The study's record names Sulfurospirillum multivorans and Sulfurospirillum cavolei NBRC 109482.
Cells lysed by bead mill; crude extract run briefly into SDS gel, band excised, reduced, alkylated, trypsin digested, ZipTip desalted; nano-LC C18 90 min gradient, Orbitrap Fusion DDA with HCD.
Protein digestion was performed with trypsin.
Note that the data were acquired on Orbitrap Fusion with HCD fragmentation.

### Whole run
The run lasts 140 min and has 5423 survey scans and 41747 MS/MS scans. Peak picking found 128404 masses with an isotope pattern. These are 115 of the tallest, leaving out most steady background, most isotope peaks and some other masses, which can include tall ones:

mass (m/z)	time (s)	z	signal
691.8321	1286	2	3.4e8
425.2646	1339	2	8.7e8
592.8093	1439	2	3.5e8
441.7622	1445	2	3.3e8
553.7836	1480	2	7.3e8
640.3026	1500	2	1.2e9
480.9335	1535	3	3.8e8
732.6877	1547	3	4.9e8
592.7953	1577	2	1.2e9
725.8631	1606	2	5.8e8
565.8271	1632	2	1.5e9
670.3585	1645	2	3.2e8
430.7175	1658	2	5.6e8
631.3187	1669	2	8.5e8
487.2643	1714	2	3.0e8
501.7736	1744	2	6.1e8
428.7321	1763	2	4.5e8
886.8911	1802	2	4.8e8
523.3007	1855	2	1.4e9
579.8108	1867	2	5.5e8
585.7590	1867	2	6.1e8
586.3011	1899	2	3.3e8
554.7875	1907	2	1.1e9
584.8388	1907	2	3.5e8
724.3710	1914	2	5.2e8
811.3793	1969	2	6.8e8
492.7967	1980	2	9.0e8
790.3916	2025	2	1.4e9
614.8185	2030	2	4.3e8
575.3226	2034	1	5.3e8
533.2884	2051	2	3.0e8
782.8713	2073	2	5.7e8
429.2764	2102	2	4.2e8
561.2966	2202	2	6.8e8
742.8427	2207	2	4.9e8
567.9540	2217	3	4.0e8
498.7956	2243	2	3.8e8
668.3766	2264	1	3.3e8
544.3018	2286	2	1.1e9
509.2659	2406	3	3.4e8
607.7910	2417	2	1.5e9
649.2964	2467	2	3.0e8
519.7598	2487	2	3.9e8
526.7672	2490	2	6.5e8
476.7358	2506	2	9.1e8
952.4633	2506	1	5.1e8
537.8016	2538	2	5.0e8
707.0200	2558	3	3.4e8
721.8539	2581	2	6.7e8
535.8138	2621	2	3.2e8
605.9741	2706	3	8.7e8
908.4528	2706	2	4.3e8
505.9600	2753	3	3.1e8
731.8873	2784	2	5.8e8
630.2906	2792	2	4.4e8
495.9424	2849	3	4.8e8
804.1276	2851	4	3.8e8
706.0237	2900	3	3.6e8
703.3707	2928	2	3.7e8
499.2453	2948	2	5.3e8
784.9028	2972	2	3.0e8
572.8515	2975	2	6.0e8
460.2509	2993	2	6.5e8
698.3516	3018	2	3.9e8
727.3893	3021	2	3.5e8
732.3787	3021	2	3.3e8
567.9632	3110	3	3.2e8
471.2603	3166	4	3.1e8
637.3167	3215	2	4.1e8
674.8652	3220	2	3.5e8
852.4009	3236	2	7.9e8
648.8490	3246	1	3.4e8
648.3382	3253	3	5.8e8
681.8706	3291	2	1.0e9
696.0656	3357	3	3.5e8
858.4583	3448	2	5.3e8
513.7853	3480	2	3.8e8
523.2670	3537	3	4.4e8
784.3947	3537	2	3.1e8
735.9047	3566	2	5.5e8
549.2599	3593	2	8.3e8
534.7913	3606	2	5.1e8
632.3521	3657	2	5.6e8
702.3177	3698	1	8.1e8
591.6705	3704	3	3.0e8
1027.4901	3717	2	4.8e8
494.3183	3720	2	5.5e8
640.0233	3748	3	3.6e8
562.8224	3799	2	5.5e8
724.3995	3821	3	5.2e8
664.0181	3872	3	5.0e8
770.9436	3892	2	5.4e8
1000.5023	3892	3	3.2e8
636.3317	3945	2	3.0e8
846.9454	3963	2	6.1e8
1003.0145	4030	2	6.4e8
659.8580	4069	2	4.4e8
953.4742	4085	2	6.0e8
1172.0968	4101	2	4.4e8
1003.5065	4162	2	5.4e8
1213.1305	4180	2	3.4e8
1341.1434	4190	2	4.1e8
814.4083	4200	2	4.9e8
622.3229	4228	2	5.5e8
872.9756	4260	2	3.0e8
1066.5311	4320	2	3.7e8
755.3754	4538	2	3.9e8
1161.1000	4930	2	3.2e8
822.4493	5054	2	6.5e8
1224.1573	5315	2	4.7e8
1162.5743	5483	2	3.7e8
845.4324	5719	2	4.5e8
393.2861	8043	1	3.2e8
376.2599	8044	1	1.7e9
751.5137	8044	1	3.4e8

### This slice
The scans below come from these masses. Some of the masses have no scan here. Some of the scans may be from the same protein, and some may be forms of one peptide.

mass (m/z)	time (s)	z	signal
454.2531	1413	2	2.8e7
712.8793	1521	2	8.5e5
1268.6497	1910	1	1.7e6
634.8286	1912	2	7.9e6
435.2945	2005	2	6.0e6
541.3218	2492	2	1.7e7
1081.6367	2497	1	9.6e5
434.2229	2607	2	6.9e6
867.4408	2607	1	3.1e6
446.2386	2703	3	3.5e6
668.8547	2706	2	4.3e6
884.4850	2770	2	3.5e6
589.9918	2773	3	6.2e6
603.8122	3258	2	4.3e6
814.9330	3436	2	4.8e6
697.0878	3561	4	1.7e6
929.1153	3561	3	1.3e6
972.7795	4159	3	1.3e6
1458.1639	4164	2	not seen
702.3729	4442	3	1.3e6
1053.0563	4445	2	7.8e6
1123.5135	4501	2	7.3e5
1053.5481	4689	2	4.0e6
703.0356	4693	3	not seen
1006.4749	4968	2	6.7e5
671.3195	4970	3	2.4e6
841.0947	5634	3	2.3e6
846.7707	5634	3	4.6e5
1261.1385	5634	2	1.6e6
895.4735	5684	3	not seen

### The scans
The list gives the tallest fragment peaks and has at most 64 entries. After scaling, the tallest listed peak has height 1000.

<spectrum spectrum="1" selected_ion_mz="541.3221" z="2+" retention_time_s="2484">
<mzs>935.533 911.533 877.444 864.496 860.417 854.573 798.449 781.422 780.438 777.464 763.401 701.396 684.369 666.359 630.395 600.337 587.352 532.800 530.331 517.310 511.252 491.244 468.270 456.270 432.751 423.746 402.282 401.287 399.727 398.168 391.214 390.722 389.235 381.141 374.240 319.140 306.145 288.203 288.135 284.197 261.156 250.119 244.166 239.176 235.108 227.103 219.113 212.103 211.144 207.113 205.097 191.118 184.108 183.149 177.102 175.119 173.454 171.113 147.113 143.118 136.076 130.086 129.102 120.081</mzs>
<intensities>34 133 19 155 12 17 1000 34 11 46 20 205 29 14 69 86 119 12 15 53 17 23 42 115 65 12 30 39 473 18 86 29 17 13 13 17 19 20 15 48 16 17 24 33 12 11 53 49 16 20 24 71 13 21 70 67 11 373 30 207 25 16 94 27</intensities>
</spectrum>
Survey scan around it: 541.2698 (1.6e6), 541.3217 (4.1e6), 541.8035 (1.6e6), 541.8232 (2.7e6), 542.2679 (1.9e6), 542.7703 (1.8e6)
Proposed sequence: AVLPNGEIIR, near certain, 99%
Protein: (S)-2-hydroxy-acid oxidase (SMUL_2229, A0AA86E363)
Matched peaks:
* 143.118 = a2
* 171.113 = b2
* 175.119 = y1
* 183.149 = int LP-28
* 184.108 = int PN-28
* 211.144 = int LP
* 212.103 = int PN
* 284.197 = b3
* 288.203 = y2
* 390.722 = y7-18^2
* 391.214 = y7-17^2
* 398.168 = int PNGE
* 399.727 = y7^2
* 401.287 = y3
* 456.270 = y8^2
* 511.252 = int PNGEI
* 530.331 = y4
* 587.352 = y5
* 684.369 = y6-17
* 701.396 = y6
* 780.438 = y7-18
* 781.422 = y7-17
* 798.449 = y7
* 911.533 = y8
Probable co-eluting peptide: GFNYPELNK (2+, m/z 541.27): y1 147.113, b2 205.097, y2 261.156, b3 319.140, y3 374.240, y5 600.337, y6 763.401, y7 877.444

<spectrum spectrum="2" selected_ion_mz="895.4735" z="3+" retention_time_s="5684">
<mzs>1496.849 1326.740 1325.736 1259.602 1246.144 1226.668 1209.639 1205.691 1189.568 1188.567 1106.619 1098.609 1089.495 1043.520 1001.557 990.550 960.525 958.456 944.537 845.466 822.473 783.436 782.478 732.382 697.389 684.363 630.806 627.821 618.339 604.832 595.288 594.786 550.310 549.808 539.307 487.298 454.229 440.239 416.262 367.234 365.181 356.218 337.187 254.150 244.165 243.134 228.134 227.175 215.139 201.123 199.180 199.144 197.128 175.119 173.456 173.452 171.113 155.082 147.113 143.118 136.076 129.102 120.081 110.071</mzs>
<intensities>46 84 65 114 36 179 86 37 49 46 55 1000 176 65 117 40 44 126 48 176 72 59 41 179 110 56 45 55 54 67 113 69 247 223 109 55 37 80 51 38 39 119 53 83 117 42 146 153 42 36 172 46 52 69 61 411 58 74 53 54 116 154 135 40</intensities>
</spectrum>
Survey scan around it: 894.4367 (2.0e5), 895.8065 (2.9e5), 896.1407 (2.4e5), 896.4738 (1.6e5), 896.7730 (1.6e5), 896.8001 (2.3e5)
Proposed sequence: ILEIDMENMVAVVQPGVINMALQR selected as M+1, near certain, 99%
Protein: (S)-2-hydroxy-acid oxidase (SMUL_2229, A0AA86E363)
Matched peaks:
* 143.118 = int VA-28
* 155.082 = int PG
* 171.113 = int VA
* 175.119 = y1
* 199.144 = int VV
* 199.180 = a2
* 215.139 = int LE-28
* 227.175 = b2
* 228.134 = int VQ
* 243.134 = int LE
* 254.150 = int PGV
* 356.218 = b3
* 367.234 = int PGVI
* 416.262 = y3
* 487.298 = y4
* 549.808 = y10^2
* 550.310 = y10^2 isotope
* 618.339 = y5
* 732.382 = y6
* 845.466 = y7
* 944.537 = y8
* 958.456 = b8
* 1001.557 = y9
* 1089.495 = b9
* 1098.609 = y10
* 1188.567 = b10
* 1189.568 = b10 isotope
* 1209.639 = y11-17
* 1226.668 = y11
* 1259.602 = b11
* 1325.736 = y12
* 1326.740 = y12 isotope

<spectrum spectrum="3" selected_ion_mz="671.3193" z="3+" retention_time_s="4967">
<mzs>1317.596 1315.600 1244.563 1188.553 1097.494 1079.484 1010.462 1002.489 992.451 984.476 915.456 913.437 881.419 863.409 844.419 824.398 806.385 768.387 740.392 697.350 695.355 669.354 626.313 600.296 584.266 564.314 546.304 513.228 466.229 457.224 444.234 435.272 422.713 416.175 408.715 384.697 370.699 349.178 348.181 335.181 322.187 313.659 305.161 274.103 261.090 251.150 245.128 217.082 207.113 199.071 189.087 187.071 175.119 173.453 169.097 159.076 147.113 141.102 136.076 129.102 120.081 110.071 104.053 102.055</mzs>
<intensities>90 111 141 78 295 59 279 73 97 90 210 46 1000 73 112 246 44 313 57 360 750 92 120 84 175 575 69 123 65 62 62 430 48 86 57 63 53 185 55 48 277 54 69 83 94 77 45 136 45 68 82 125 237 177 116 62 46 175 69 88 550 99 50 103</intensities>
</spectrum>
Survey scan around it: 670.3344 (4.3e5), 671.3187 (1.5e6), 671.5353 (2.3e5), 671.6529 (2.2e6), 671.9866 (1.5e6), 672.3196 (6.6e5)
Proposed sequence: APFMHLAFSEGEMELFR, near certain, 99%
Protein: (S)-2-hydroxy-acid oxidase (SMUL_2229, A0AA86E363)
Matched peaks:
* 102.055 = immonium E
* 104.053 = immonium M
* 110.071 = immonium H
* 120.081 = immonium F
* 141.102 = a2
* 159.076 = int EG-28
* 169.097 = b2
* 175.119 = y1
* 187.071 = int EG
* 189.087 = int SE-28
* 199.071 = int SE-18
* 217.082 = int SE
* 245.128 = int PF
* 251.150 = int HL
* 261.090 = int EM
* 274.103 = int SEG
* 305.161 = y2-17
* 322.187 = y2
* 348.181 = y5^2
* 349.178 = b6^2
* 384.697 = b7^2
* 416.175 = int FMH
* 435.272 = y3
* 513.228 = int PFMH
* 546.304 = y4-18
* 564.314 = y4
* 584.266 = b5
* 626.313 = int PFMHL
* 669.354 = a6
* 695.355 = y5
* 697.350 = b6
* 740.392 = a7
* 768.387 = b7
* 806.385 = y6-18
* 824.398 = y6
* 863.409 = y7-18
* 881.419 = y7
* 915.456 = b8
* 984.476 = b9-18
* 992.451 = y8-18
* 1002.489 = b9
* 1010.462 = y8
* 1079.484 = y9-18
* 1097.494 = y9
* 1188.553 = b11
* 1244.563 = y10
* 1315.600 = y11
* 1317.596 = b12

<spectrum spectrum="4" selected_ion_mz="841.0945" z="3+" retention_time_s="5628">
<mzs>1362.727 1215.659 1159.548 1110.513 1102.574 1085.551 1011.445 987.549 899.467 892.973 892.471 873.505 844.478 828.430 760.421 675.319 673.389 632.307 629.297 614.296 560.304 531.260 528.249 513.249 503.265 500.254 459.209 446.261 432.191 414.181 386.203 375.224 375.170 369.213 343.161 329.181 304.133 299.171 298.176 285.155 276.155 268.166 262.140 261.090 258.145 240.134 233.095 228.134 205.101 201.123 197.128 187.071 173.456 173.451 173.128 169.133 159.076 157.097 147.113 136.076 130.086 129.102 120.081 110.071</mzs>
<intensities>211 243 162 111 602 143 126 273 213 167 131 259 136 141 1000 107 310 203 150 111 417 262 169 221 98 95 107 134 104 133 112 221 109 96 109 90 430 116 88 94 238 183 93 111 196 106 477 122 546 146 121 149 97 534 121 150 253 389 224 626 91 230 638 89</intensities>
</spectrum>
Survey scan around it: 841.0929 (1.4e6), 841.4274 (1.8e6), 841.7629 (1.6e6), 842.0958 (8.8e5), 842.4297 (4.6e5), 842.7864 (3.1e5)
Proposed sequence: TMAAGVTPVAMEFLDNLSINAVEK, near certain, 99%
Protein: (S)-2-hydroxy-acid oxidase (SMUL_2229, A0AA86E363)
Matched peaks:
* 120.081 = immonium F
* 129.102 = y1-18
* 130.086 = y1-17
* 147.113 = y1
* 157.097 = int GV
* 169.133 = int PV-28
* 173.128 = int VT-28
* 197.128 = int PV
* 201.123 = int VT
* 205.101 = a2
* 228.134 = int NL
* 233.095 = b2
* 258.145 = y2-18
* 261.090 = int ME
* 268.166 = int PVA
* 276.155 = y2
* 285.155 = int NAV
* 298.176 = int VTP
* 299.171 = int INA
* 304.133 = b3
* 329.181 = int AGVT
* 343.161 = int LDN
* 369.213 = int TPVA
* 375.170 = b4
* 375.224 = y3
* 386.203 = int SINA
* 414.181 = b5-18
* 432.191 = b5
* 446.261 = y4
* 503.265 = a6
* 513.249 = b6-18
* 528.249 = int PVAME
* 531.260 = b6
* 560.304 = y5
* 614.296 = b7-18
* 632.307 = b7
* 673.389 = y6
* 675.319 = int PVAMEF
* 760.421 = y7
* 828.430 = b9
* 873.505 = y8
* 899.467 = b10
* 987.549 = y9
* 1085.551 = y10-17
* 1102.574 = y10
* 1159.548 = b12
* 1215.659 = y11
* 1362.727 = y12

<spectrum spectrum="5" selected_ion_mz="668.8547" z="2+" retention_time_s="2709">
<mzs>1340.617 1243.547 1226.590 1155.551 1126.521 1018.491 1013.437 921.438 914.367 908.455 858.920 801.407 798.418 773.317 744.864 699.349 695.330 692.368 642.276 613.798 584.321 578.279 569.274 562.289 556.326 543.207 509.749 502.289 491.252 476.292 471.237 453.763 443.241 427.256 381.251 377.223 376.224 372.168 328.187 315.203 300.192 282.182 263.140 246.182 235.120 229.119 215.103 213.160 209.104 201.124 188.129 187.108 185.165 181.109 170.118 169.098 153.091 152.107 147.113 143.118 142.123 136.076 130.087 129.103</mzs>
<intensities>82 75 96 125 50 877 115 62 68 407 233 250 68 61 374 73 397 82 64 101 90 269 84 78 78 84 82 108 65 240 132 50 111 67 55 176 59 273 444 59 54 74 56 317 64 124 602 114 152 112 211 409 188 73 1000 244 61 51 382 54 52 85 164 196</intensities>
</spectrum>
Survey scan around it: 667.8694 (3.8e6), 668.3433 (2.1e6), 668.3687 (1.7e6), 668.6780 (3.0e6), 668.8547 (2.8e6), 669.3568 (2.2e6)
Proposed sequence: AFDPHNILNPAK, very likely, 90%
Protein: (S)-2-hydroxy-acid oxidase (SMUL_2229, A0AA86E363)
Matched peaks:
* 129.103 = y1-18
* 130.087 = y1-17
* 147.113 = y1
* 201.124 = y2-17
* 315.203 = y3
* 453.763 = y8^2
* 502.289 = y9^2

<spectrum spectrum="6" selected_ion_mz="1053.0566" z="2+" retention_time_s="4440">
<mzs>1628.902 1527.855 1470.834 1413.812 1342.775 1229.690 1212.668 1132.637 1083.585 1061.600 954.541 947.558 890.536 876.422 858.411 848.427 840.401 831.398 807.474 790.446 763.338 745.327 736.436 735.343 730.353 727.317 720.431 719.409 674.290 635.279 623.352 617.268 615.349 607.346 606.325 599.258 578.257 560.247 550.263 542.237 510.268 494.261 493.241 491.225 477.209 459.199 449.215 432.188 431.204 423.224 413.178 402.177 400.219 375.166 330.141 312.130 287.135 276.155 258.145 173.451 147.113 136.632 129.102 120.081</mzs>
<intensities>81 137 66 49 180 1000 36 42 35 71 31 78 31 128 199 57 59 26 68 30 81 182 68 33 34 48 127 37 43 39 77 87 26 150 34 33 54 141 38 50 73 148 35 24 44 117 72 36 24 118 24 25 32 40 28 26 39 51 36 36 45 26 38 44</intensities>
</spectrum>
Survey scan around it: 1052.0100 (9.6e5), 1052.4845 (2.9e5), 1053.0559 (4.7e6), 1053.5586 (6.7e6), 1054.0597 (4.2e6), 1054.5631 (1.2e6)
Proposed sequence: GAGSGFTGGALPANGGIILAFEK, near certain, 99%
Protein: (S)-2-hydroxy-acid oxidase (SMUL_2229, A0AA86E363)
Matched peaks:
* 120.081 = immonium F
* 129.102 = y1-18
* 147.113 = y1
* 258.145 = y2-18
* 276.155 = y2
* 287.135 = int TGGA
* 312.130 = b5-18
* 330.141 = b5
* 423.224 = y3
* 449.215 = a6
* 459.199 = b6-18
* 477.209 = b6
* 494.261 = y4
* 510.268 = int PANGGI
* 550.263 = a7
* 560.247 = b7-18
* 578.257 = b7
* 607.346 = y5
* 615.349 = y12^2
* 617.268 = b8-18
* 635.279 = b8
* 674.290 = b9-18
* 720.431 = y6
* 735.343 = a10
* 745.327 = b10-18
* 763.338 = b10
* 848.427 = a11
* 858.411 = b11-18
* 876.422 = b11
* 890.536 = y8
* 947.558 = y9
* 1061.600 = y10
* 1132.637 = y11
* 1212.668 = y12-17
* 1229.690 = y12
* 1342.775 = y13
* 1413.812 = y14
* 1470.834 = y15
* 1527.855 = y16
* 1628.902 = y17

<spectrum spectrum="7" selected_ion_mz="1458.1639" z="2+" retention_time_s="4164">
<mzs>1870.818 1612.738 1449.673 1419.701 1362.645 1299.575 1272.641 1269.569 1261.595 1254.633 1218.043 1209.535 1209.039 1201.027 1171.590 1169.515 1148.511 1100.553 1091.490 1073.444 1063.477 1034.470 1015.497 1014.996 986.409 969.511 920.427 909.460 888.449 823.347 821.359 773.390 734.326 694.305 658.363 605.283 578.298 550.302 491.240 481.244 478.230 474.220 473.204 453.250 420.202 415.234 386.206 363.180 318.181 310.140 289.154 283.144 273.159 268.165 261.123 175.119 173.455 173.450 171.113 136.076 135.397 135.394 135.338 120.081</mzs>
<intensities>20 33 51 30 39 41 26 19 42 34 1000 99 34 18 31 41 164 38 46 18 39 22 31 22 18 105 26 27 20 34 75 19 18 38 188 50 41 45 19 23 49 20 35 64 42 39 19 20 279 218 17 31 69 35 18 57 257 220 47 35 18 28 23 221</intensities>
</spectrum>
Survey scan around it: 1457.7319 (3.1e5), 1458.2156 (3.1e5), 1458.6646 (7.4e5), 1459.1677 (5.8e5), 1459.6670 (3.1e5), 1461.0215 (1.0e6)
Proposed sequence: GLFYPPDPASEEYSTIGGNVSENAGGMR, toss-up, 50%; alternatively GLFYPPDPASEEYSTLGGNVSENAGGMR, toss-up, 50%
Mass alone cannot separate the I and L versions.
Protein: (S)-2-hydroxy-acid oxidase (SMUL_2229, A0AA86E363)
Matched peaks (best match):
* 120.081 = immonium F
* 136.076 = immonium Y
* 171.113 = b2
* 175.119 = y1
* 261.123 = int YP
* 310.140 = int PPD
* 318.181 = b3
* 363.180 = y3
* 420.202 = y4
* 453.250 = a4
* 473.204 = int YPPD
* 478.230 = int PPDPA
* 481.244 = b4
* 491.240 = y5
* 550.302 = a5
* 578.298 = b5
* 605.283 = y6
* 734.326 = y7
* 821.359 = y8
* 920.427 = y9
* 1034.470 = y10
* 1063.477 = y21^2
* 1091.490 = y11
* 1148.511 = y12
* 1169.515 = y23^2
* 1209.039 = y24-18^2
* 1209.535 = y24-17^2
* 1218.043 = y24^2
* 1261.595 = y13
* 1299.575 = y25^2
* 1362.645 = y14
* 1449.673 = y15
* 1612.738 = y16
* 1870.818 = y18

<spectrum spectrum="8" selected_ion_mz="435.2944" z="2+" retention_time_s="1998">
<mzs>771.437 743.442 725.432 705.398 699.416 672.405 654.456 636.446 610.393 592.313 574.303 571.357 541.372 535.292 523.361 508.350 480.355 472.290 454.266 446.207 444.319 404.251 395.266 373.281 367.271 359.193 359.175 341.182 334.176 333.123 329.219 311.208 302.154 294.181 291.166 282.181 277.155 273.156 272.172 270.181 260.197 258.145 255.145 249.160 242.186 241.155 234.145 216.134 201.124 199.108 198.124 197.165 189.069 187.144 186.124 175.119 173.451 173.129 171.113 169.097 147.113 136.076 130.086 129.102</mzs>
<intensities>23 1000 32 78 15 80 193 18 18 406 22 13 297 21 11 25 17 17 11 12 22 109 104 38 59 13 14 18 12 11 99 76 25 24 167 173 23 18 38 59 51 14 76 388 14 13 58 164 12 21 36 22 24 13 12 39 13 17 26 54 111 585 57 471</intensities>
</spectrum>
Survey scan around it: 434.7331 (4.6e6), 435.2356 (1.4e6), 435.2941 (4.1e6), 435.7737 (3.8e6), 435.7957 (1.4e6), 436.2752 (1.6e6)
Proposed sequence: SKLPALLK, near certain, 99%
Protein: (S)-2-hydroxy-acid oxidase (SMUL_2229, A0AA86E363)
Matched peaks:
* 129.102 = y1-18
* 130.086 = y1-17
* 147.113 = y1
* 198.124 = b2-18
* 199.108 = b2-17
* 216.134 = b2
* 242.186 = y2-18
* 249.160 = b5^2
* 260.197 = y2
* 282.181 = int LPA
* 311.208 = b3-18
* 329.219 = b3
* 373.281 = y3
* 395.266 = int LPAL
* 444.319 = y4
* 541.372 = y5
* 610.393 = b6
* 654.456 = y6
Probable co-eluting peptide: YIGMIGSK (2+, m/z 434.73): y2 234.145, b2 277.155, y3 291.166, b3 334.176, y4 404.251, y5 535.292, y6 592.313, y7 705.398

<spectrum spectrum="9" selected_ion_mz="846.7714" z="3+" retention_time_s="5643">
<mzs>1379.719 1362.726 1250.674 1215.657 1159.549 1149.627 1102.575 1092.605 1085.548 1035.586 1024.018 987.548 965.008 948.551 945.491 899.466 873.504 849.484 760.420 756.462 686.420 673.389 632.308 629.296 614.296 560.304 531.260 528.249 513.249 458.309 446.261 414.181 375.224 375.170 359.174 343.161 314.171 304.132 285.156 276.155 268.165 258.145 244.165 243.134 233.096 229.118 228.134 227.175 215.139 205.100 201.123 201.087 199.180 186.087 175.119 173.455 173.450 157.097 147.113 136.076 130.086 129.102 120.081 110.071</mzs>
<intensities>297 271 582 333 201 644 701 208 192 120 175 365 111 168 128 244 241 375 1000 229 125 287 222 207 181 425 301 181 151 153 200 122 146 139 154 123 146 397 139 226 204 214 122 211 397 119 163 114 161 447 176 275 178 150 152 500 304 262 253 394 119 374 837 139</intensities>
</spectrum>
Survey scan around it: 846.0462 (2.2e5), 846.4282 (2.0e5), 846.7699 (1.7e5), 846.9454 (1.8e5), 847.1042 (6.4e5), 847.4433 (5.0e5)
Proposed sequence: TMAAGVTPVAM(ox)EFLDNLSINAVEK selected as M+1, very likely, 90%
Protein: (S)-2-hydroxy-acid oxidase (SMUL_2229, A0AA86E363)
Matched peaks:
* 120.081 = immonium F
* 129.102 = y1-18
* 130.086 = y1-17
* 147.113 = y1
* 157.097 = int GV
* 186.087 = int NA
* 201.123 = int VT
* 205.100 = a2
* 228.134 = int NL
* 229.118 = int LD
* 233.096 = b2
* 258.145 = y2-18
* 268.165 = int PVA
* 276.155 = y2
* 285.156 = int NAV
* 304.132 = b3
* 343.161 = int LDN
* 375.170 = b4
* 375.224 = y3
* 414.181 = b5-18
* 446.261 = y4
* 513.249 = b6-18
* 531.260 = b6
* 560.304 = y5
* 614.296 = b7-18
* 632.308 = b7
* 673.389 = y6
* 760.420 = y7
* 873.504 = y8
* 899.466 = b10
* 987.548 = y9
* 1085.548 = y10-17
* 1102.575 = y10
* 1215.657 = y11
* 1362.726 = y12

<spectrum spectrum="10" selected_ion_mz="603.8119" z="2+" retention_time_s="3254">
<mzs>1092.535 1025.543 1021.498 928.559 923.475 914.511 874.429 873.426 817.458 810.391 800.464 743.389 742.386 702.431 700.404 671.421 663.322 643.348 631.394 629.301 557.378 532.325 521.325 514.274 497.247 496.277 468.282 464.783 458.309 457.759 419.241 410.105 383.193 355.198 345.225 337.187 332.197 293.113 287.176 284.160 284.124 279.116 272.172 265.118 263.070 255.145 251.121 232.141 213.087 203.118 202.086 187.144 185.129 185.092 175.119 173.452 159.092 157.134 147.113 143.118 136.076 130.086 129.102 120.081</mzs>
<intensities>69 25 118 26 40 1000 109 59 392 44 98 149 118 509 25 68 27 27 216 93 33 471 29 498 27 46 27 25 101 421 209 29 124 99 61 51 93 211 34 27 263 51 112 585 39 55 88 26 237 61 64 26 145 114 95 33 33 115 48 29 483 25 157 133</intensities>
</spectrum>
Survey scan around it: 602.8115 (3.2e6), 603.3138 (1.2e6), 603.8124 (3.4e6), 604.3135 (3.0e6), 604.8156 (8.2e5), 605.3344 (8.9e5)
Proposed sequence: YEPDAVLFPR, near certain, 99%
Protein: (S)-2-hydroxy-acid oxidase (SMUL_2229, A0AA86E363)
Matched peaks:
* 120.081 = immonium F
* 136.076 = immonium Y
* 175.119 = y1
* 185.092 = int PD-28
* 213.087 = int PD
* 255.145 = y2-17
* 265.118 = a2
* 272.172 = y2
* 284.124 = int PDA
* 293.113 = b2
* 383.193 = int PDAV
* 419.241 = y3
* 457.759 = y8^2
* 496.277 = int PDAVL
* 532.325 = y4
* 631.394 = y5
* 643.348 = int PDAVLF
* 702.431 = y6
* 817.458 = y7
* 914.511 = y8
* 1025.543 = y9-18

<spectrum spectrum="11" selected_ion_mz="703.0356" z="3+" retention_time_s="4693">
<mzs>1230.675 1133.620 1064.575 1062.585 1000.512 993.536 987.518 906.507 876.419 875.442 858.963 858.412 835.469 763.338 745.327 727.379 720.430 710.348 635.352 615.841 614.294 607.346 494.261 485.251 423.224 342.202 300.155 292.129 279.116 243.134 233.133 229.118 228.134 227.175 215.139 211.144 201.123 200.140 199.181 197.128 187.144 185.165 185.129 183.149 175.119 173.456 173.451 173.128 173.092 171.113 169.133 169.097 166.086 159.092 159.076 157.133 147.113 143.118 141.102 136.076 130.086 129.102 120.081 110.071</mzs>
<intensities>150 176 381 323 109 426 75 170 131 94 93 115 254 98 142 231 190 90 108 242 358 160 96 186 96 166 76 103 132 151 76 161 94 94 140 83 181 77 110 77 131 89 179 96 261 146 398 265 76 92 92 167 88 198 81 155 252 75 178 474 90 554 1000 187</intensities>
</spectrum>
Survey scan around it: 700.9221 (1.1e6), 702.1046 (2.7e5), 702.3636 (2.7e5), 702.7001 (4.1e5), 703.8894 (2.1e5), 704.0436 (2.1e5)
Proposed sequence: GAGSGFTGGALPAN(deam)GGIILAFEK selected as M+1, very likely, 90%
Protein: (S)-2-hydroxy-acid oxidase (SMUL_2229, A0AA86E363)
Matched peaks:
* 120.081 = immonium F
* 129.102 = y1-18
* 130.086 = y1-17
* 147.113 = y1
* 228.134 = int GGI
* 292.129 = int SGF
* 423.224 = y3
* 494.261 = y4
* 607.346 = y5
* 615.841 = y12^2
* 720.430 = y6
* 745.327 = b10-18
* 763.338 = b10
* 858.412 = b11-18
* 876.419 = b11
* 1062.585 = y10
* 1133.620 = y11
* 1230.675 = y12

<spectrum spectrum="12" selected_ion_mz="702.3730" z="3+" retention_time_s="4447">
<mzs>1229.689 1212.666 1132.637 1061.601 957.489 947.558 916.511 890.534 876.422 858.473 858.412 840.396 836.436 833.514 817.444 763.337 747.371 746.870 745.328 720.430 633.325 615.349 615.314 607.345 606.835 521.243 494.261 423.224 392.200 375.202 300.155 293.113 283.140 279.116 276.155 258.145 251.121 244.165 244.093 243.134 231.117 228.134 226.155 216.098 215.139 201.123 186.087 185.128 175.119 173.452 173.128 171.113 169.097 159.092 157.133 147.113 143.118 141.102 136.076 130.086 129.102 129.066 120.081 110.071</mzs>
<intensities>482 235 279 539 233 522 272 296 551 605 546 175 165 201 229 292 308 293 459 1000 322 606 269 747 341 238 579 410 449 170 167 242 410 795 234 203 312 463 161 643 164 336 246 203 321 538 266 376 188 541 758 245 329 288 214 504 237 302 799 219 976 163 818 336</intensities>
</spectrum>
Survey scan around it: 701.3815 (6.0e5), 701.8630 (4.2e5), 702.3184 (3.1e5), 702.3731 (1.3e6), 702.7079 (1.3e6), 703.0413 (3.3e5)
The same neutral mass as scan 6, at another charge and at about the same time. Shared peaks include scan 6's y5, y6, y8, y9, y10, y11, y12 and y12^2.
Proposed sequence: GAGSGFTGGALPANGGIILAFEK, near certain, 99%
Protein: (S)-2-hydroxy-acid oxidase (SMUL_2229, A0AA86E363)
Matched peaks:
* 120.081 = immonium F
* 129.066 = b2
* 129.102 = y1-18
* 130.086 = y1-17
* 141.102 = int PA-28
* 143.118 = int GI-28
* 147.113 = y1
* 157.133 = int AL-28
* 169.097 = int PA
* 171.113 = int GI
* 185.128 = int AL
* 186.087 = b3
* 216.098 = int AGS
* 228.134 = int GGI
* 258.145 = y2-18
* 276.155 = y2
* 283.140 = int PAN
* 423.224 = y3
* 494.261 = y4
* 606.835 = y12-17^2
* 607.345 = y5
* 615.349 = y12^2
* 720.430 = y6
* 745.328 = b10-18
* 763.337 = b10
* 833.514 = y7
* 858.412 = b11-18
* 876.422 = b11
* 890.534 = y8
* 947.558 = y9
* 1061.601 = y10
* 1132.637 = y11
* 1212.666 = y12-17
* 1229.689 = y12

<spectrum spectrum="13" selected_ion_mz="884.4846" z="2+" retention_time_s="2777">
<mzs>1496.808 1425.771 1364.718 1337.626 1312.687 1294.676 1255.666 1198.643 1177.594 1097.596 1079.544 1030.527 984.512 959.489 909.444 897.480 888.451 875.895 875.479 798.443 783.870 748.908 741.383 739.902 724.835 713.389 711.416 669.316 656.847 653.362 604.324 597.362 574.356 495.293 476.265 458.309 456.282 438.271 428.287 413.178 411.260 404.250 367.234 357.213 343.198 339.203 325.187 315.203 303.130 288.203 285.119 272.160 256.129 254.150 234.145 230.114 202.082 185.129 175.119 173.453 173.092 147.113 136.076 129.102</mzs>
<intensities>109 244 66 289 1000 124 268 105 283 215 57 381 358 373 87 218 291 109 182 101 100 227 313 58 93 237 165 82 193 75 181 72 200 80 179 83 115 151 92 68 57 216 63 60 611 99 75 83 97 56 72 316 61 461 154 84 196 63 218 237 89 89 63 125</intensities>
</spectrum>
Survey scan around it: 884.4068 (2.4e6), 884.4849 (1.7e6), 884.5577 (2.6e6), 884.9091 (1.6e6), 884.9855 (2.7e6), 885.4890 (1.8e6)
Proposed sequence: ATVALGGTLSGEHGIGLSK, near certain, 99%
Protein: (S)-2-hydroxy-acid oxidase (SMUL_2229, A0AA86E363)
Matched peaks:
* 129.102 = y1-18
* 147.113 = y1
* 173.092 = b2
* 185.129 = int AL
* 234.145 = y2
* 254.150 = b3-18
* 272.160 = b3
* 315.203 = a4
* 325.187 = b4-18
* 343.198 = b4
* 404.250 = y4
* 428.287 = a5
* 438.271 = b5-18
* 456.282 = b5
* 495.293 = b6-18
* 574.356 = y6
* 653.362 = b8-18
* 656.847 = y14^2
* 711.416 = y7
* 713.389 = y15^2
* 739.902 = y16-18^2
* 748.908 = y16^2
* 798.443 = y17^2
* 875.479 = prec-18^2
* 897.480 = y9
* 984.512 = y10
* 1097.596 = y11
* 1198.643 = y12
* 1255.666 = y13
* 1294.676 = y14-18
* 1312.687 = y14
* 1364.718 = b15
* 1425.771 = y15
* 1496.808 = y16

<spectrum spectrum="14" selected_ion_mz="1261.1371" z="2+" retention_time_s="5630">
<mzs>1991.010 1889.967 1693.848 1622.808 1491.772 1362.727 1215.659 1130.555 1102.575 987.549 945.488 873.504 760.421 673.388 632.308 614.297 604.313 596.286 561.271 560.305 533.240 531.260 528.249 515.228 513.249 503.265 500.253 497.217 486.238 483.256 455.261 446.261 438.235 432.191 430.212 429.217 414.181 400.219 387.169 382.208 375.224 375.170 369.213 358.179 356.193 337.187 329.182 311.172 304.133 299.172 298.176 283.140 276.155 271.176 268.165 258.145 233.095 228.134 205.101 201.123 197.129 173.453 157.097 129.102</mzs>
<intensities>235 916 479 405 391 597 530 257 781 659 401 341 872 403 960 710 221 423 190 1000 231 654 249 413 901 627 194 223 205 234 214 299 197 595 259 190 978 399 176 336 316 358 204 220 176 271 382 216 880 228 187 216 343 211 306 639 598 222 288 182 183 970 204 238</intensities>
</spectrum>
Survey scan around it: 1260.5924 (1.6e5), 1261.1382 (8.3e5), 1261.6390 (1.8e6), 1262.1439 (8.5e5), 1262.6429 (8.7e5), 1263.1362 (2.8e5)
The same neutral mass as scan 4, at another charge and at about the same time. The peaks in common include that scan's y5, y6, y7, y8, y9, y10, y11 and y12.
Proposed sequence: TMAAGVTPVAMEFLDNLSINAVEK, near certain, 99%
Protein: (S)-2-hydroxy-acid oxidase (SMUL_2229, A0AA86E363)
Matched peaks:
* 129.102 = y1-18
* 157.097 = int GV
* 197.129 = int PV
* 201.123 = int VT
* 205.101 = a2
* 228.134 = int NL
* 233.095 = b2
* 258.145 = y2-18
* 268.165 = int PVA
* 276.155 = y2
* 298.176 = int VTP
* 299.172 = int INA
* 304.133 = b3
* 329.182 = int AGVT
* 369.213 = int TPVA
* 375.170 = b4
* 375.224 = y3
* 414.181 = b5-18
* 432.191 = b5
* 446.261 = y4
* 503.265 = a6
* 513.249 = b6-18
* 528.249 = int PVAME
* 531.260 = b6
* 560.305 = y5
* 604.313 = a7
* 614.297 = b7-18
* 632.308 = b7
* 673.388 = y6
* 760.421 = y7
* 873.504 = y8
* 945.488 = y17^2
* 987.549 = y9
* 1102.575 = y10
* 1215.659 = y11
* 1362.727 = y12
* 1491.772 = y13
* 1622.808 = y14
* 1693.848 = y15
* 1889.967 = y17
* 1991.010 = y18

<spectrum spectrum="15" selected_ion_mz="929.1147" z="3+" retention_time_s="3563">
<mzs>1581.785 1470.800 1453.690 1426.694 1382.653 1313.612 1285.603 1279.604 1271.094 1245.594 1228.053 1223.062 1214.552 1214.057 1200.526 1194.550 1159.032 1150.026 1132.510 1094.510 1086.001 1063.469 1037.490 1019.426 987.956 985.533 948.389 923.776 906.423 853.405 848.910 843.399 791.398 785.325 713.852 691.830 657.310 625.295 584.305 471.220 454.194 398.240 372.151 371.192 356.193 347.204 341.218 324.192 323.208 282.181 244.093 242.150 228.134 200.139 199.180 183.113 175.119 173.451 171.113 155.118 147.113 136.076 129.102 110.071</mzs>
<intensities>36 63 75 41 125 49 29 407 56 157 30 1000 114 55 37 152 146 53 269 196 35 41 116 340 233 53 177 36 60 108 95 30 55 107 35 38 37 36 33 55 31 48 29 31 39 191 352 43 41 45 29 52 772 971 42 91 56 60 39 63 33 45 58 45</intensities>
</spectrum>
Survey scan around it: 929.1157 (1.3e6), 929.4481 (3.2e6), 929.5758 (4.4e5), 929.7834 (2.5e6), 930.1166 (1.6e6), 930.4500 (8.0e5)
Proposed sequence: NLIGAENVYDDKAHLIAYC(cam)YDATR, near certain, 99%
Protein: (S)-2-hydroxy-acid oxidase (SMUL_2229, A0AA86E363)
Matched peaks:
* 110.071 = immonium H
* 136.076 = immonium Y
* 171.113 = int IG
* 175.119 = y1
* 200.139 = a2
* 228.134 = b2
* 242.150 = int IGA
* 244.093 = int EN
* 323.208 = b3-18
* 324.192 = b3-17
* 341.218 = b3
* 347.204 = y3
* 371.192 = int IGAE
* 372.151 = int GAEN
* 398.240 = b4
* 625.295 = y5
* 691.830 = y11^2
* 785.325 = y6
* 791.398 = y13^2
* 848.910 = y14^2
* 853.405 = y22^3
* 906.423 = y15^2
* 948.389 = y7
* 987.956 = y16^2
* 1019.426 = y8
* 1037.490 = y17^2
* 1086.001 = y18-17^2
* 1094.510 = y18^2
* 1132.510 = y9
* 1150.026 = y19-18^2
* 1159.032 = y19^2
* 1194.550 = y20^2
* 1214.057 = y21-18^2
* 1214.552 = y21-17^2
* 1223.062 = y21^2
* 1245.594 = y10
* 1271.094 = y22-17^2
* 1279.604 = y22^2
* 1382.653 = y11
* 1453.690 = y12
* 1581.785 = y13

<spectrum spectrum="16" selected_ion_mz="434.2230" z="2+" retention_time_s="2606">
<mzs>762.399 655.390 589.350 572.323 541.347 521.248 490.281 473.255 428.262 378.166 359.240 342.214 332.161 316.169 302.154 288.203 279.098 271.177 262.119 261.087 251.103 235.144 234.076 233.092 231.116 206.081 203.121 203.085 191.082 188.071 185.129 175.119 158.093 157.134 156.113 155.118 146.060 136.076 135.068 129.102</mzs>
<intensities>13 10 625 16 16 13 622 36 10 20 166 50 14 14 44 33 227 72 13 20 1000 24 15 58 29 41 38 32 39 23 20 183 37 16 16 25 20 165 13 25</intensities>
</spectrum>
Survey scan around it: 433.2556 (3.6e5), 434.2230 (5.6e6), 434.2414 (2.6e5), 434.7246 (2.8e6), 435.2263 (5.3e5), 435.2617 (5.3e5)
Proposed sequence: DYVMALR, near certain, 99%
Protein: (S)-2-hydroxy-acid oxidase (SMUL_2229, A0AA86E363)
Matched peaks:
* 136.076 = immonium Y
* 157.134 = int AL-28
* 158.093 = y1-17
* 175.119 = y1
* 185.129 = int AL
* 203.085 = int MA
* 203.121 = int VM-28
* 231.116 = int VM
* 251.103 = a2
* 261.087 = b2-18
* 271.177 = y2-17
* 279.098 = b2
* 288.203 = y2
* 302.154 = int VMA
* 316.169 = int MAL
* 342.214 = y3-17
* 359.240 = y3
* 378.166 = b3
* 473.255 = y4-17
* 490.281 = y4
* 572.323 = y5-17
* 589.350 = y5

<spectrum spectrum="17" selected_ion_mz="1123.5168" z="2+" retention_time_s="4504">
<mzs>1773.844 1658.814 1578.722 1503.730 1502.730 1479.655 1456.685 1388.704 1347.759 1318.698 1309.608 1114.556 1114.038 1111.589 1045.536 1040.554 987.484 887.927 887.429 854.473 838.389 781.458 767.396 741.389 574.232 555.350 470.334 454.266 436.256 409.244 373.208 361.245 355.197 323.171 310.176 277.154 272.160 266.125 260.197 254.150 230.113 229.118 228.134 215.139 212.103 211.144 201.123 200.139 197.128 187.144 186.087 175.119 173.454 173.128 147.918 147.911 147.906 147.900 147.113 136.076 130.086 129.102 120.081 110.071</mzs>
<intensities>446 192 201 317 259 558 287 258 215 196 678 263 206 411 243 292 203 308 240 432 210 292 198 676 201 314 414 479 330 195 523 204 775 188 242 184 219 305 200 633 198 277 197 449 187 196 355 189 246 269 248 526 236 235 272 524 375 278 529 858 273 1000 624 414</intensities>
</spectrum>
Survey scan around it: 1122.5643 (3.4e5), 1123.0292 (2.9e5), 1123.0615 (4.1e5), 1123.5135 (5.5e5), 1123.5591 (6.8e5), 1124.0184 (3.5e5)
Proposed sequence: MAQTAMGVFPSVDDAMNAVYK, very likely, 90%
Protein: a variant or close relative of (S)-2-hydroxy-acid oxidase (SMUL_2229, A0AA86E363)
Matched peaks:
* 120.081 = immonium F
* 129.102 = y1-18
* 130.086 = y1-17
* 136.076 = immonium Y
* 147.113 = y1
* 310.176 = y2
* 409.244 = y3
* 1309.608 = y12
* 1456.685 = y13

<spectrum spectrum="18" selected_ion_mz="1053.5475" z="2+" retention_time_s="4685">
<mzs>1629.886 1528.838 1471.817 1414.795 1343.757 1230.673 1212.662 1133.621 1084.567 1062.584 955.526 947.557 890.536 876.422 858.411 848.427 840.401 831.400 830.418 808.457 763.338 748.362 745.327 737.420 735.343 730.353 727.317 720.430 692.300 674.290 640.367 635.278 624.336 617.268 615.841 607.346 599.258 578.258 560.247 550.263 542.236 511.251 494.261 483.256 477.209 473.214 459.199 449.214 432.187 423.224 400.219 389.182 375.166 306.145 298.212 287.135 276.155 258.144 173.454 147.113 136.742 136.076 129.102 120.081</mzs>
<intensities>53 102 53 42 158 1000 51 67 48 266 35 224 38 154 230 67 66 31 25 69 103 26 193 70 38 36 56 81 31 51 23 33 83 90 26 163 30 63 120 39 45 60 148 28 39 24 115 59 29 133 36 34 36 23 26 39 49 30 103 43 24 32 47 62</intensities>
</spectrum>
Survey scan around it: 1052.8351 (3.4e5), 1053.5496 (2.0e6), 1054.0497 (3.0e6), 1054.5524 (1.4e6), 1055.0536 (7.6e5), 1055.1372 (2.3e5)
Relative to scan 6, this peptide measures about 0.98 Da heavier. The peaks in common include that scan's y1, y2, y3, y4, y5, y6, y8 and y9. Moved by the same mass, divided by the ion's charge: scan 6's y10 to 1062.584, y11 to 1133.621, y12 to 1230.673, y12^2 to 615.841, y13 to 1343.757.
Proposed sequence: GAGSGFTGGALPAN(deam)GGIILAFEK, near certain, 99%
Protein: (S)-2-hydroxy-acid oxidase (SMUL_2229, A0AA86E363)
Matched peaks:
* 120.081 = immonium F
* 129.102 = y1-18
* 147.113 = y1
* 258.144 = y2-18
* 276.155 = y2
* 287.135 = int TGGA
* 298.212 = int ILA
* 306.145 = int GFT
* 423.224 = y3
* 449.214 = a6
* 459.199 = b6-18
* 477.209 = b6
* 494.261 = y4
* 511.251 = int PAN(deam)GGI
* 550.263 = a7
* 560.247 = b7-18
* 578.258 = b7
* 607.346 = y5
* 615.841 = y12^2
* 617.268 = b8-18
* 635.278 = b8
* 674.290 = b9-18
* 692.300 = b9
* 720.430 = y6
* 735.343 = a10
* 745.327 = b10-18
* 763.338 = b10
* 848.427 = a11
* 858.411 = b11-18
* 876.422 = b11
* 890.536 = y8
* 947.557 = y9
* 1062.584 = y10
* 1133.621 = y11
* 1212.662 = y12-18
* 1230.673 = y12
* 1343.757 = y13
* 1414.795 = y14
* 1471.817 = y15
* 1528.838 = y16
* 1629.886 = y17

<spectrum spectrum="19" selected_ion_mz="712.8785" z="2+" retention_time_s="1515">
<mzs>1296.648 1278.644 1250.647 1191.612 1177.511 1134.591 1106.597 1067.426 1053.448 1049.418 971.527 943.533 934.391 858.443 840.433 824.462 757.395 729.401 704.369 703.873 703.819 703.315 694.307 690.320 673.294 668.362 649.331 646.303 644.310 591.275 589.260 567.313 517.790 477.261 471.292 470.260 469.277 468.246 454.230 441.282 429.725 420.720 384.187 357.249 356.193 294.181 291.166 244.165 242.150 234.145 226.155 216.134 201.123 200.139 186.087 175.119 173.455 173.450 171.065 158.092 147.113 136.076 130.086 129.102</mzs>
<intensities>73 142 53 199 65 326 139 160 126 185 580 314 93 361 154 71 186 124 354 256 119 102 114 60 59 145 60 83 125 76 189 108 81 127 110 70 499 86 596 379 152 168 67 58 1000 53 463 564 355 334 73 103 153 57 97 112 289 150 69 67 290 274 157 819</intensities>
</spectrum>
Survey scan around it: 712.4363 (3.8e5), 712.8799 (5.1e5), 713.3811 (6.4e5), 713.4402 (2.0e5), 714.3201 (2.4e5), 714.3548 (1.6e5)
Proposed sequence: RNASQSITIYGSK, near certain, 99%
Protein: (S)-2-hydroxy-acid oxidase (SMUL_2229, A0AA86E363)
Matched peaks:
* 129.102 = y1-18
* 130.086 = y1-17
* 136.076 = immonium Y
* 147.113 = y1
* 158.092 = int NA-28
* 186.087 = int NA
* 201.123 = int SI
* 216.134 = y2-18
* 234.145 = y2
* 291.166 = y3
* 420.720 = b8-18^2
* 429.725 = b8^2
* 454.230 = y4
* 477.261 = b9-18^2
* 567.313 = y5
* 644.310 = b6
* 668.362 = y6
* 703.873 = prec-18^2
* 704.369 = prec-17^2
* 729.401 = a7
* 757.395 = b7
* 840.433 = b8-18
* 858.443 = b8
* 943.533 = a9
* 971.527 = b9
* 1106.597 = a10
* 1134.591 = b10
* 1191.612 = b11
* 1250.647 = y12-18
* 1278.644 = b12

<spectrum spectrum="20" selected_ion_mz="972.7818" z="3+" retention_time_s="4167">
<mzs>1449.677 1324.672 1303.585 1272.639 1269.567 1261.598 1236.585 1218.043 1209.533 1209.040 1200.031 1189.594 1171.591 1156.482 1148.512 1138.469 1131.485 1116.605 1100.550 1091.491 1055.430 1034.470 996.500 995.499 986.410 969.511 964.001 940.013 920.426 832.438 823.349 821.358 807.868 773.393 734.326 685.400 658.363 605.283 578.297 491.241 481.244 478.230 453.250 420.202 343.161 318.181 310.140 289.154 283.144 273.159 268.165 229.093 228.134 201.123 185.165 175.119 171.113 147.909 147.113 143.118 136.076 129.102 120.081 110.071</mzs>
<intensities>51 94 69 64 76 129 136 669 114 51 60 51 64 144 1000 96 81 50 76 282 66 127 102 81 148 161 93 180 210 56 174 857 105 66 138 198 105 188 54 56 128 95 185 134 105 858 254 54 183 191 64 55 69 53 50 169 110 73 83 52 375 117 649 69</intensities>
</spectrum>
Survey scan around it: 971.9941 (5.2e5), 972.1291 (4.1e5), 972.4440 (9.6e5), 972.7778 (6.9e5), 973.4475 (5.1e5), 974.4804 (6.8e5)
Proposed sequence: GLFYPPDPASEEYSTIGGNVSENAGGMR selected as M+1, toss-up, 50%; alternatively GLFYPPDPASEEYSTLGGNVSENAGGMR selected as M+1, toss-up, 50%
Mass alone cannot separate the I and L versions.
Protein: (S)-2-hydroxy-acid oxidase (SMUL_2229, A0AA86E363)
Matched peaks (best match):
* 120.081 = immonium F
* 136.076 = immonium Y
* 143.118 = a2
* 171.113 = b2
* 175.119 = y1
* 228.134 = int IGG
* 229.093 = int GGN
* 310.140 = int PPD
* 318.181 = b3
* 420.202 = y4
* 453.250 = a4
* 478.230 = int PPDPA
* 481.244 = b4
* 491.241 = y5
* 578.297 = b5
* 605.283 = y6
* 734.326 = y7
* 821.358 = y8
* 920.426 = y9
* 1034.470 = y10
* 1091.491 = y11
* 1131.485 = y12-17
* 1148.512 = y12
* 1209.040 = y24-18^2
* 1209.533 = y24-17^2
* 1218.043 = y24^2
* 1261.598 = y13
* 1303.585 = b12
* 1449.677 = y15

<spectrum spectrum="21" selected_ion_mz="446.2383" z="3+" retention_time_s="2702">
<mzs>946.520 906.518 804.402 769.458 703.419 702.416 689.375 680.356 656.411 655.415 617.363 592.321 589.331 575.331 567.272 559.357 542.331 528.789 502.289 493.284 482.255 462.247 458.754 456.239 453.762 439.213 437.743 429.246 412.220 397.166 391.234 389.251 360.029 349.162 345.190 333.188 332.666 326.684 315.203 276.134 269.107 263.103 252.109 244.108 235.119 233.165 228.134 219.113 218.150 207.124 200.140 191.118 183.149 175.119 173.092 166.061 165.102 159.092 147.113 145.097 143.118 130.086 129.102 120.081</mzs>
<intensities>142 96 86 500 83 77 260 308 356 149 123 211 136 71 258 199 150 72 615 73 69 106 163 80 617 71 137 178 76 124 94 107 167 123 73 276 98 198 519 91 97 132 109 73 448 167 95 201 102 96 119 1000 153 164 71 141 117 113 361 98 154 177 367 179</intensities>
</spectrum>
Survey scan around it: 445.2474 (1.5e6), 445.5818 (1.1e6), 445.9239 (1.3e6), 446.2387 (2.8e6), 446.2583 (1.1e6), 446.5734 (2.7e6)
The same neutral mass as scan 5, in a different charge state and at about the same time. The peaks in common include scan 5's y1, y3, y8^2 and y9^2.
Proposed sequence: AFDPHNILNPAK, near certain, 99%
Protein: (S)-2-hydroxy-acid oxidase (SMUL_2229, A0AA86E363)
Matched peaks:
* 120.081 = immonium F
* 129.102 = y1-18
* 130.086 = y1-17
* 147.113 = y1
* 191.118 = a2
* 200.140 = y2-18
* 207.124 = int PH-28
* 218.150 = y2
* 219.113 = b2
* 228.134 = int NI
* 235.119 = int PH
* 252.109 = int HN
* 263.103 = int FD
* 315.203 = y3
* 349.162 = int PHN
* 412.220 = y4-17
* 429.246 = y4
* 453.762 = y8^2
* 462.247 = int PHNI
* 502.289 = y9^2
* 542.331 = y5
* 575.331 = int PHNIL
* 655.415 = y6
* 689.375 = int PHNILN
* 769.458 = y7
* 906.518 = y8
Probable co-eluting peptide: AVMHQIPILASR (3+, m/z 445.92): y1 175.119, y3 333.188, b4 439.213, y5 559.357, b5 567.272, y6 656.411, b6 680.356

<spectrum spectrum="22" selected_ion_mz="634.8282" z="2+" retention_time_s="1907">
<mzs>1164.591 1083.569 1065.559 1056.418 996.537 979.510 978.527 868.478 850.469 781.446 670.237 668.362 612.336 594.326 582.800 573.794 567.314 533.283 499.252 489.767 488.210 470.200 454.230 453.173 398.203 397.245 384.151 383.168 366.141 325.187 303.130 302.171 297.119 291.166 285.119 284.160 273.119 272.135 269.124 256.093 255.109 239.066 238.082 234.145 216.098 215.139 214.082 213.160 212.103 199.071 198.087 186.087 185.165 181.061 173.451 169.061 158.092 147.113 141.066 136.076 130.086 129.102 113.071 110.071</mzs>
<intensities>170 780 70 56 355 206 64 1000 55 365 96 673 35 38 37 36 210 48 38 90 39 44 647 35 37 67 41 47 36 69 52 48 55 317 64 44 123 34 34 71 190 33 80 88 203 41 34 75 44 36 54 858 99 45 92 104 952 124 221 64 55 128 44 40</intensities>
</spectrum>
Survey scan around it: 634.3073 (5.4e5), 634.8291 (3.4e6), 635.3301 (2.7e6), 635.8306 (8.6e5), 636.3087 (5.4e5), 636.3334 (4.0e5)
Against scan 19, this peptide measures about 156.10 Da lighter. Shared peaks include that scan's y1, y2, y3, y4, y5 and y6. Moved by the same mass: that scan's b6 to 488.210 (b5 here).
Proposed sequence: NASQSITIYGSK, near certain, 99%
Protein: (S)-2-hydroxy-acid oxidase (SMUL_2229, A0AA86E363)
Matched peaks:
* 129.102 = y1-18
* 130.086 = y1-17
* 136.076 = immonium Y
* 147.113 = y1
* 158.092 = a2
* 169.061 = b2-17
* 186.087 = b2
* 198.087 = int SQ-18
* 215.139 = int IT
* 216.098 = int SQ
* 234.145 = y2
* 255.109 = b3-18
* 256.093 = b3-17
* 273.119 = b3
* 284.160 = int SIT-18
* 285.119 = int SQS-18
* 291.166 = y3
* 302.171 = int SIT
* 303.130 = int SQS
* 383.168 = b4-18
* 384.151 = b4-17
* 454.230 = y4
* 470.200 = b5-18
* 488.210 = b5
* 489.767 = y9-18^2
* 533.283 = y10-18^2
* 567.314 = y5
* 668.362 = y6
* 781.446 = y7
* 850.469 = y8-18
* 868.478 = y8
* 978.527 = y9-18
* 979.510 = y9-17
* 996.537 = y9
* 1065.559 = y10-18
* 1083.569 = y10

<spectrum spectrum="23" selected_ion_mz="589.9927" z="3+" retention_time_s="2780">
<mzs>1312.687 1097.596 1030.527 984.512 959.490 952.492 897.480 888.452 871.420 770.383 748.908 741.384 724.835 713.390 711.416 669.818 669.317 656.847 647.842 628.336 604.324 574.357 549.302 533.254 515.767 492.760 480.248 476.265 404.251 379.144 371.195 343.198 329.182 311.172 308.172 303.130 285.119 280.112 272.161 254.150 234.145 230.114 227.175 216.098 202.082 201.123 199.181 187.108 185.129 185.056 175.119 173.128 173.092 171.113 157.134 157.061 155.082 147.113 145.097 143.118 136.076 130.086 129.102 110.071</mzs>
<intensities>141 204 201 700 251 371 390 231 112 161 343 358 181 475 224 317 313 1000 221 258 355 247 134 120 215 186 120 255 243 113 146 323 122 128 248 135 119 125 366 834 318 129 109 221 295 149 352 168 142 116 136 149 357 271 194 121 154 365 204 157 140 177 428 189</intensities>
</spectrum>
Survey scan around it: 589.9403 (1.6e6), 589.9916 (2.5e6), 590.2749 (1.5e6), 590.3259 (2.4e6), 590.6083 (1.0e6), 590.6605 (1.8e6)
Same neutral mass as scan 13, in a different charge state and at about the same time. Recurring here: scan 13's y7, y9, y10, y11, y14, y14^2, y15^2 and y16^2.
Proposed sequence: ATVALGGTLSGEHGIGLSK, near certain, 99%
Protein: (S)-2-hydroxy-acid oxidase (SMUL_2229, A0AA86E363)
Matched peaks:
* 110.071 = immonium H
* 129.102 = y1-18
* 130.086 = y1-17
* 143.118 = int VA-28
* 145.097 = a2
* 147.113 = y1
* 155.082 = b2-18
* 157.134 = int AL-28
* 171.113 = int VA
* 173.092 = b2
* 173.128 = int TV-28
* 185.129 = int AL
* 201.123 = int TV
* 216.098 = int GGT
* 234.145 = y2
* 254.150 = b3-18
* 272.161 = b3
* 308.172 = int HGI
* 329.182 = int LGGT
* 343.198 = b4
* 404.251 = y4
* 492.760 = y10^2
* 549.302 = y11^2
* 574.357 = y6
* 628.336 = y13^2
* 647.842 = y14-18^2
* 656.847 = y14^2
* 711.416 = y7
* 713.390 = y15^2
* 748.908 = y16^2
* 897.480 = y9
* 984.512 = y10
* 1097.596 = y11
* 1312.687 = y14
Probable co-eluting peptide: SNTQC(cam)FAAFHQGMLR (3+, m/z 589.94): y1 175.119, b2 202.082, b3 303.130, y4 476.265, y5 604.324, y6 741.384, y7 888.452, y8 959.490, y9 1030.527

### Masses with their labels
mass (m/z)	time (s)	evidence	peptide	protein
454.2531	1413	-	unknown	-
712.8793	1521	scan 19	RNASQSITIYGSK	(S)-2-hydroxy-acid oxidase (A0AA86E363)
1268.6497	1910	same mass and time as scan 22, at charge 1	NASQSITIYGSK	(S)-2-hydroxy-acid oxidase (A0AA86E363)
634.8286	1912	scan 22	NASQSITIYGSK	(S)-2-hydroxy-acid oxidase (A0AA86E363)
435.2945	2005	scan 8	SKLPALLK	(S)-2-hydroxy-acid oxidase (A0AA86E363)
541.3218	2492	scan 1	AVLPNGEIIR	(S)-2-hydroxy-acid oxidase (A0AA86E363)
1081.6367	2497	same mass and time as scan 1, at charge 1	AVLPNGEIIR	(S)-2-hydroxy-acid oxidase (A0AA86E363)
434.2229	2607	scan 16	DYVMALR	(S)-2-hydroxy-acid oxidase (A0AA86E363)
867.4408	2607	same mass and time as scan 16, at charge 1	DYVMALR	(S)-2-hydroxy-acid oxidase (A0AA86E363)
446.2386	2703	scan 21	AFDPHNILNPAK	(S)-2-hydroxy-acid oxidase (A0AA86E363)
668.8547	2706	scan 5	AFDPHNILNPAK	(S)-2-hydroxy-acid oxidase (A0AA86E363)
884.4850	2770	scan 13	ATVALGGTLSGEHGIGLSK	(S)-2-hydroxy-acid oxidase (A0AA86E363)
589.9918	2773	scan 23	ATVALGGTLSGEHGIGLSK	(S)-2-hydroxy-acid oxidase (A0AA86E363)
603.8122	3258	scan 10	YEPDAVLFPR	(S)-2-hydroxy-acid oxidase (A0AA86E363)
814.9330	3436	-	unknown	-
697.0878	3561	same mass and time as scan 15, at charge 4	NLIGAENVYDDKAHLIAYC(cam)YDATR	(S)-2-hydroxy-acid oxidase (A0AA86E363)
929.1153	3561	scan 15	NLIGAENVYDDKAHLIAYC(cam)YDATR	(S)-2-hydroxy-acid oxidase (A0AA86E363)
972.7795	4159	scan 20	GLFYPPDPASEEYSTIGGNVSENAGGMR selected as M+1 (I or L uncertain)	(S)-2-hydroxy-acid oxidase (A0AA86E363)
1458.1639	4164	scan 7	GLFYPPDPASEEYSTIGGNVSENAGGMR (I or L uncertain)	(S)-2-hydroxy-acid oxidase (A0AA86E363)
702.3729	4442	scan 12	GAGSGFTGGALPANGGIILAFEK	(S)-2-hydroxy-acid oxidase (A0AA86E363)
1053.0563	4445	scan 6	GAGSGFTGGALPANGGIILAFEK	(S)-2-hydroxy-acid oxidase (A0AA86E363)
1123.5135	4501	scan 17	MAQTAMGVFPSVDDAMNAVYK	a variant or close relative of (S)-2-hydroxy-acid oxidase (A0AA86E363)
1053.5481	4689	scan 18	GAGSGFTGGALPAN(deam)GGIILAFEK	(S)-2-hydroxy-acid oxidase (A0AA86E363)
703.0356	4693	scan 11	GAGSGFTGGALPAN(deam)GGIILAFEK selected as M+1	(S)-2-hydroxy-acid oxidase (A0AA86E363)
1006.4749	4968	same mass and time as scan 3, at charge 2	APFMHLAFSEGEMELFR	(S)-2-hydroxy-acid oxidase (A0AA86E363)
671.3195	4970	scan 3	APFMHLAFSEGEMELFR	(S)-2-hydroxy-acid oxidase (A0AA86E363)
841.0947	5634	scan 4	TMAAGVTPVAMEFLDNLSINAVEK	(S)-2-hydroxy-acid oxidase (A0AA86E363)
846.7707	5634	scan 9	TMAAGVTPVAM(ox)EFLDNLSINAVEK selected as M+1	(S)-2-hydroxy-acid oxidase (A0AA86E363)
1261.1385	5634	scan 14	TMAAGVTPVAMEFLDNLSINAVEK	(S)-2-hydroxy-acid oxidase (A0AA86E363)
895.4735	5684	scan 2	ILEIDMENMVAVVQPGVINMALQR selected as M+1	(S)-2-hydroxy-acid oxidase (A0AA86E363)

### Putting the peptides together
- Scans 1, 2, 3, 4, 5, 6, 7, 8, 9, 10, 11, 12, 13, 14, 15, 16, 17, 18, 19, 20, 21, 22 and 23: 15 peptides of (S)-2-hydroxy-acid oxidase (SMUL_2229, A0AA86E363) or of its close relatives.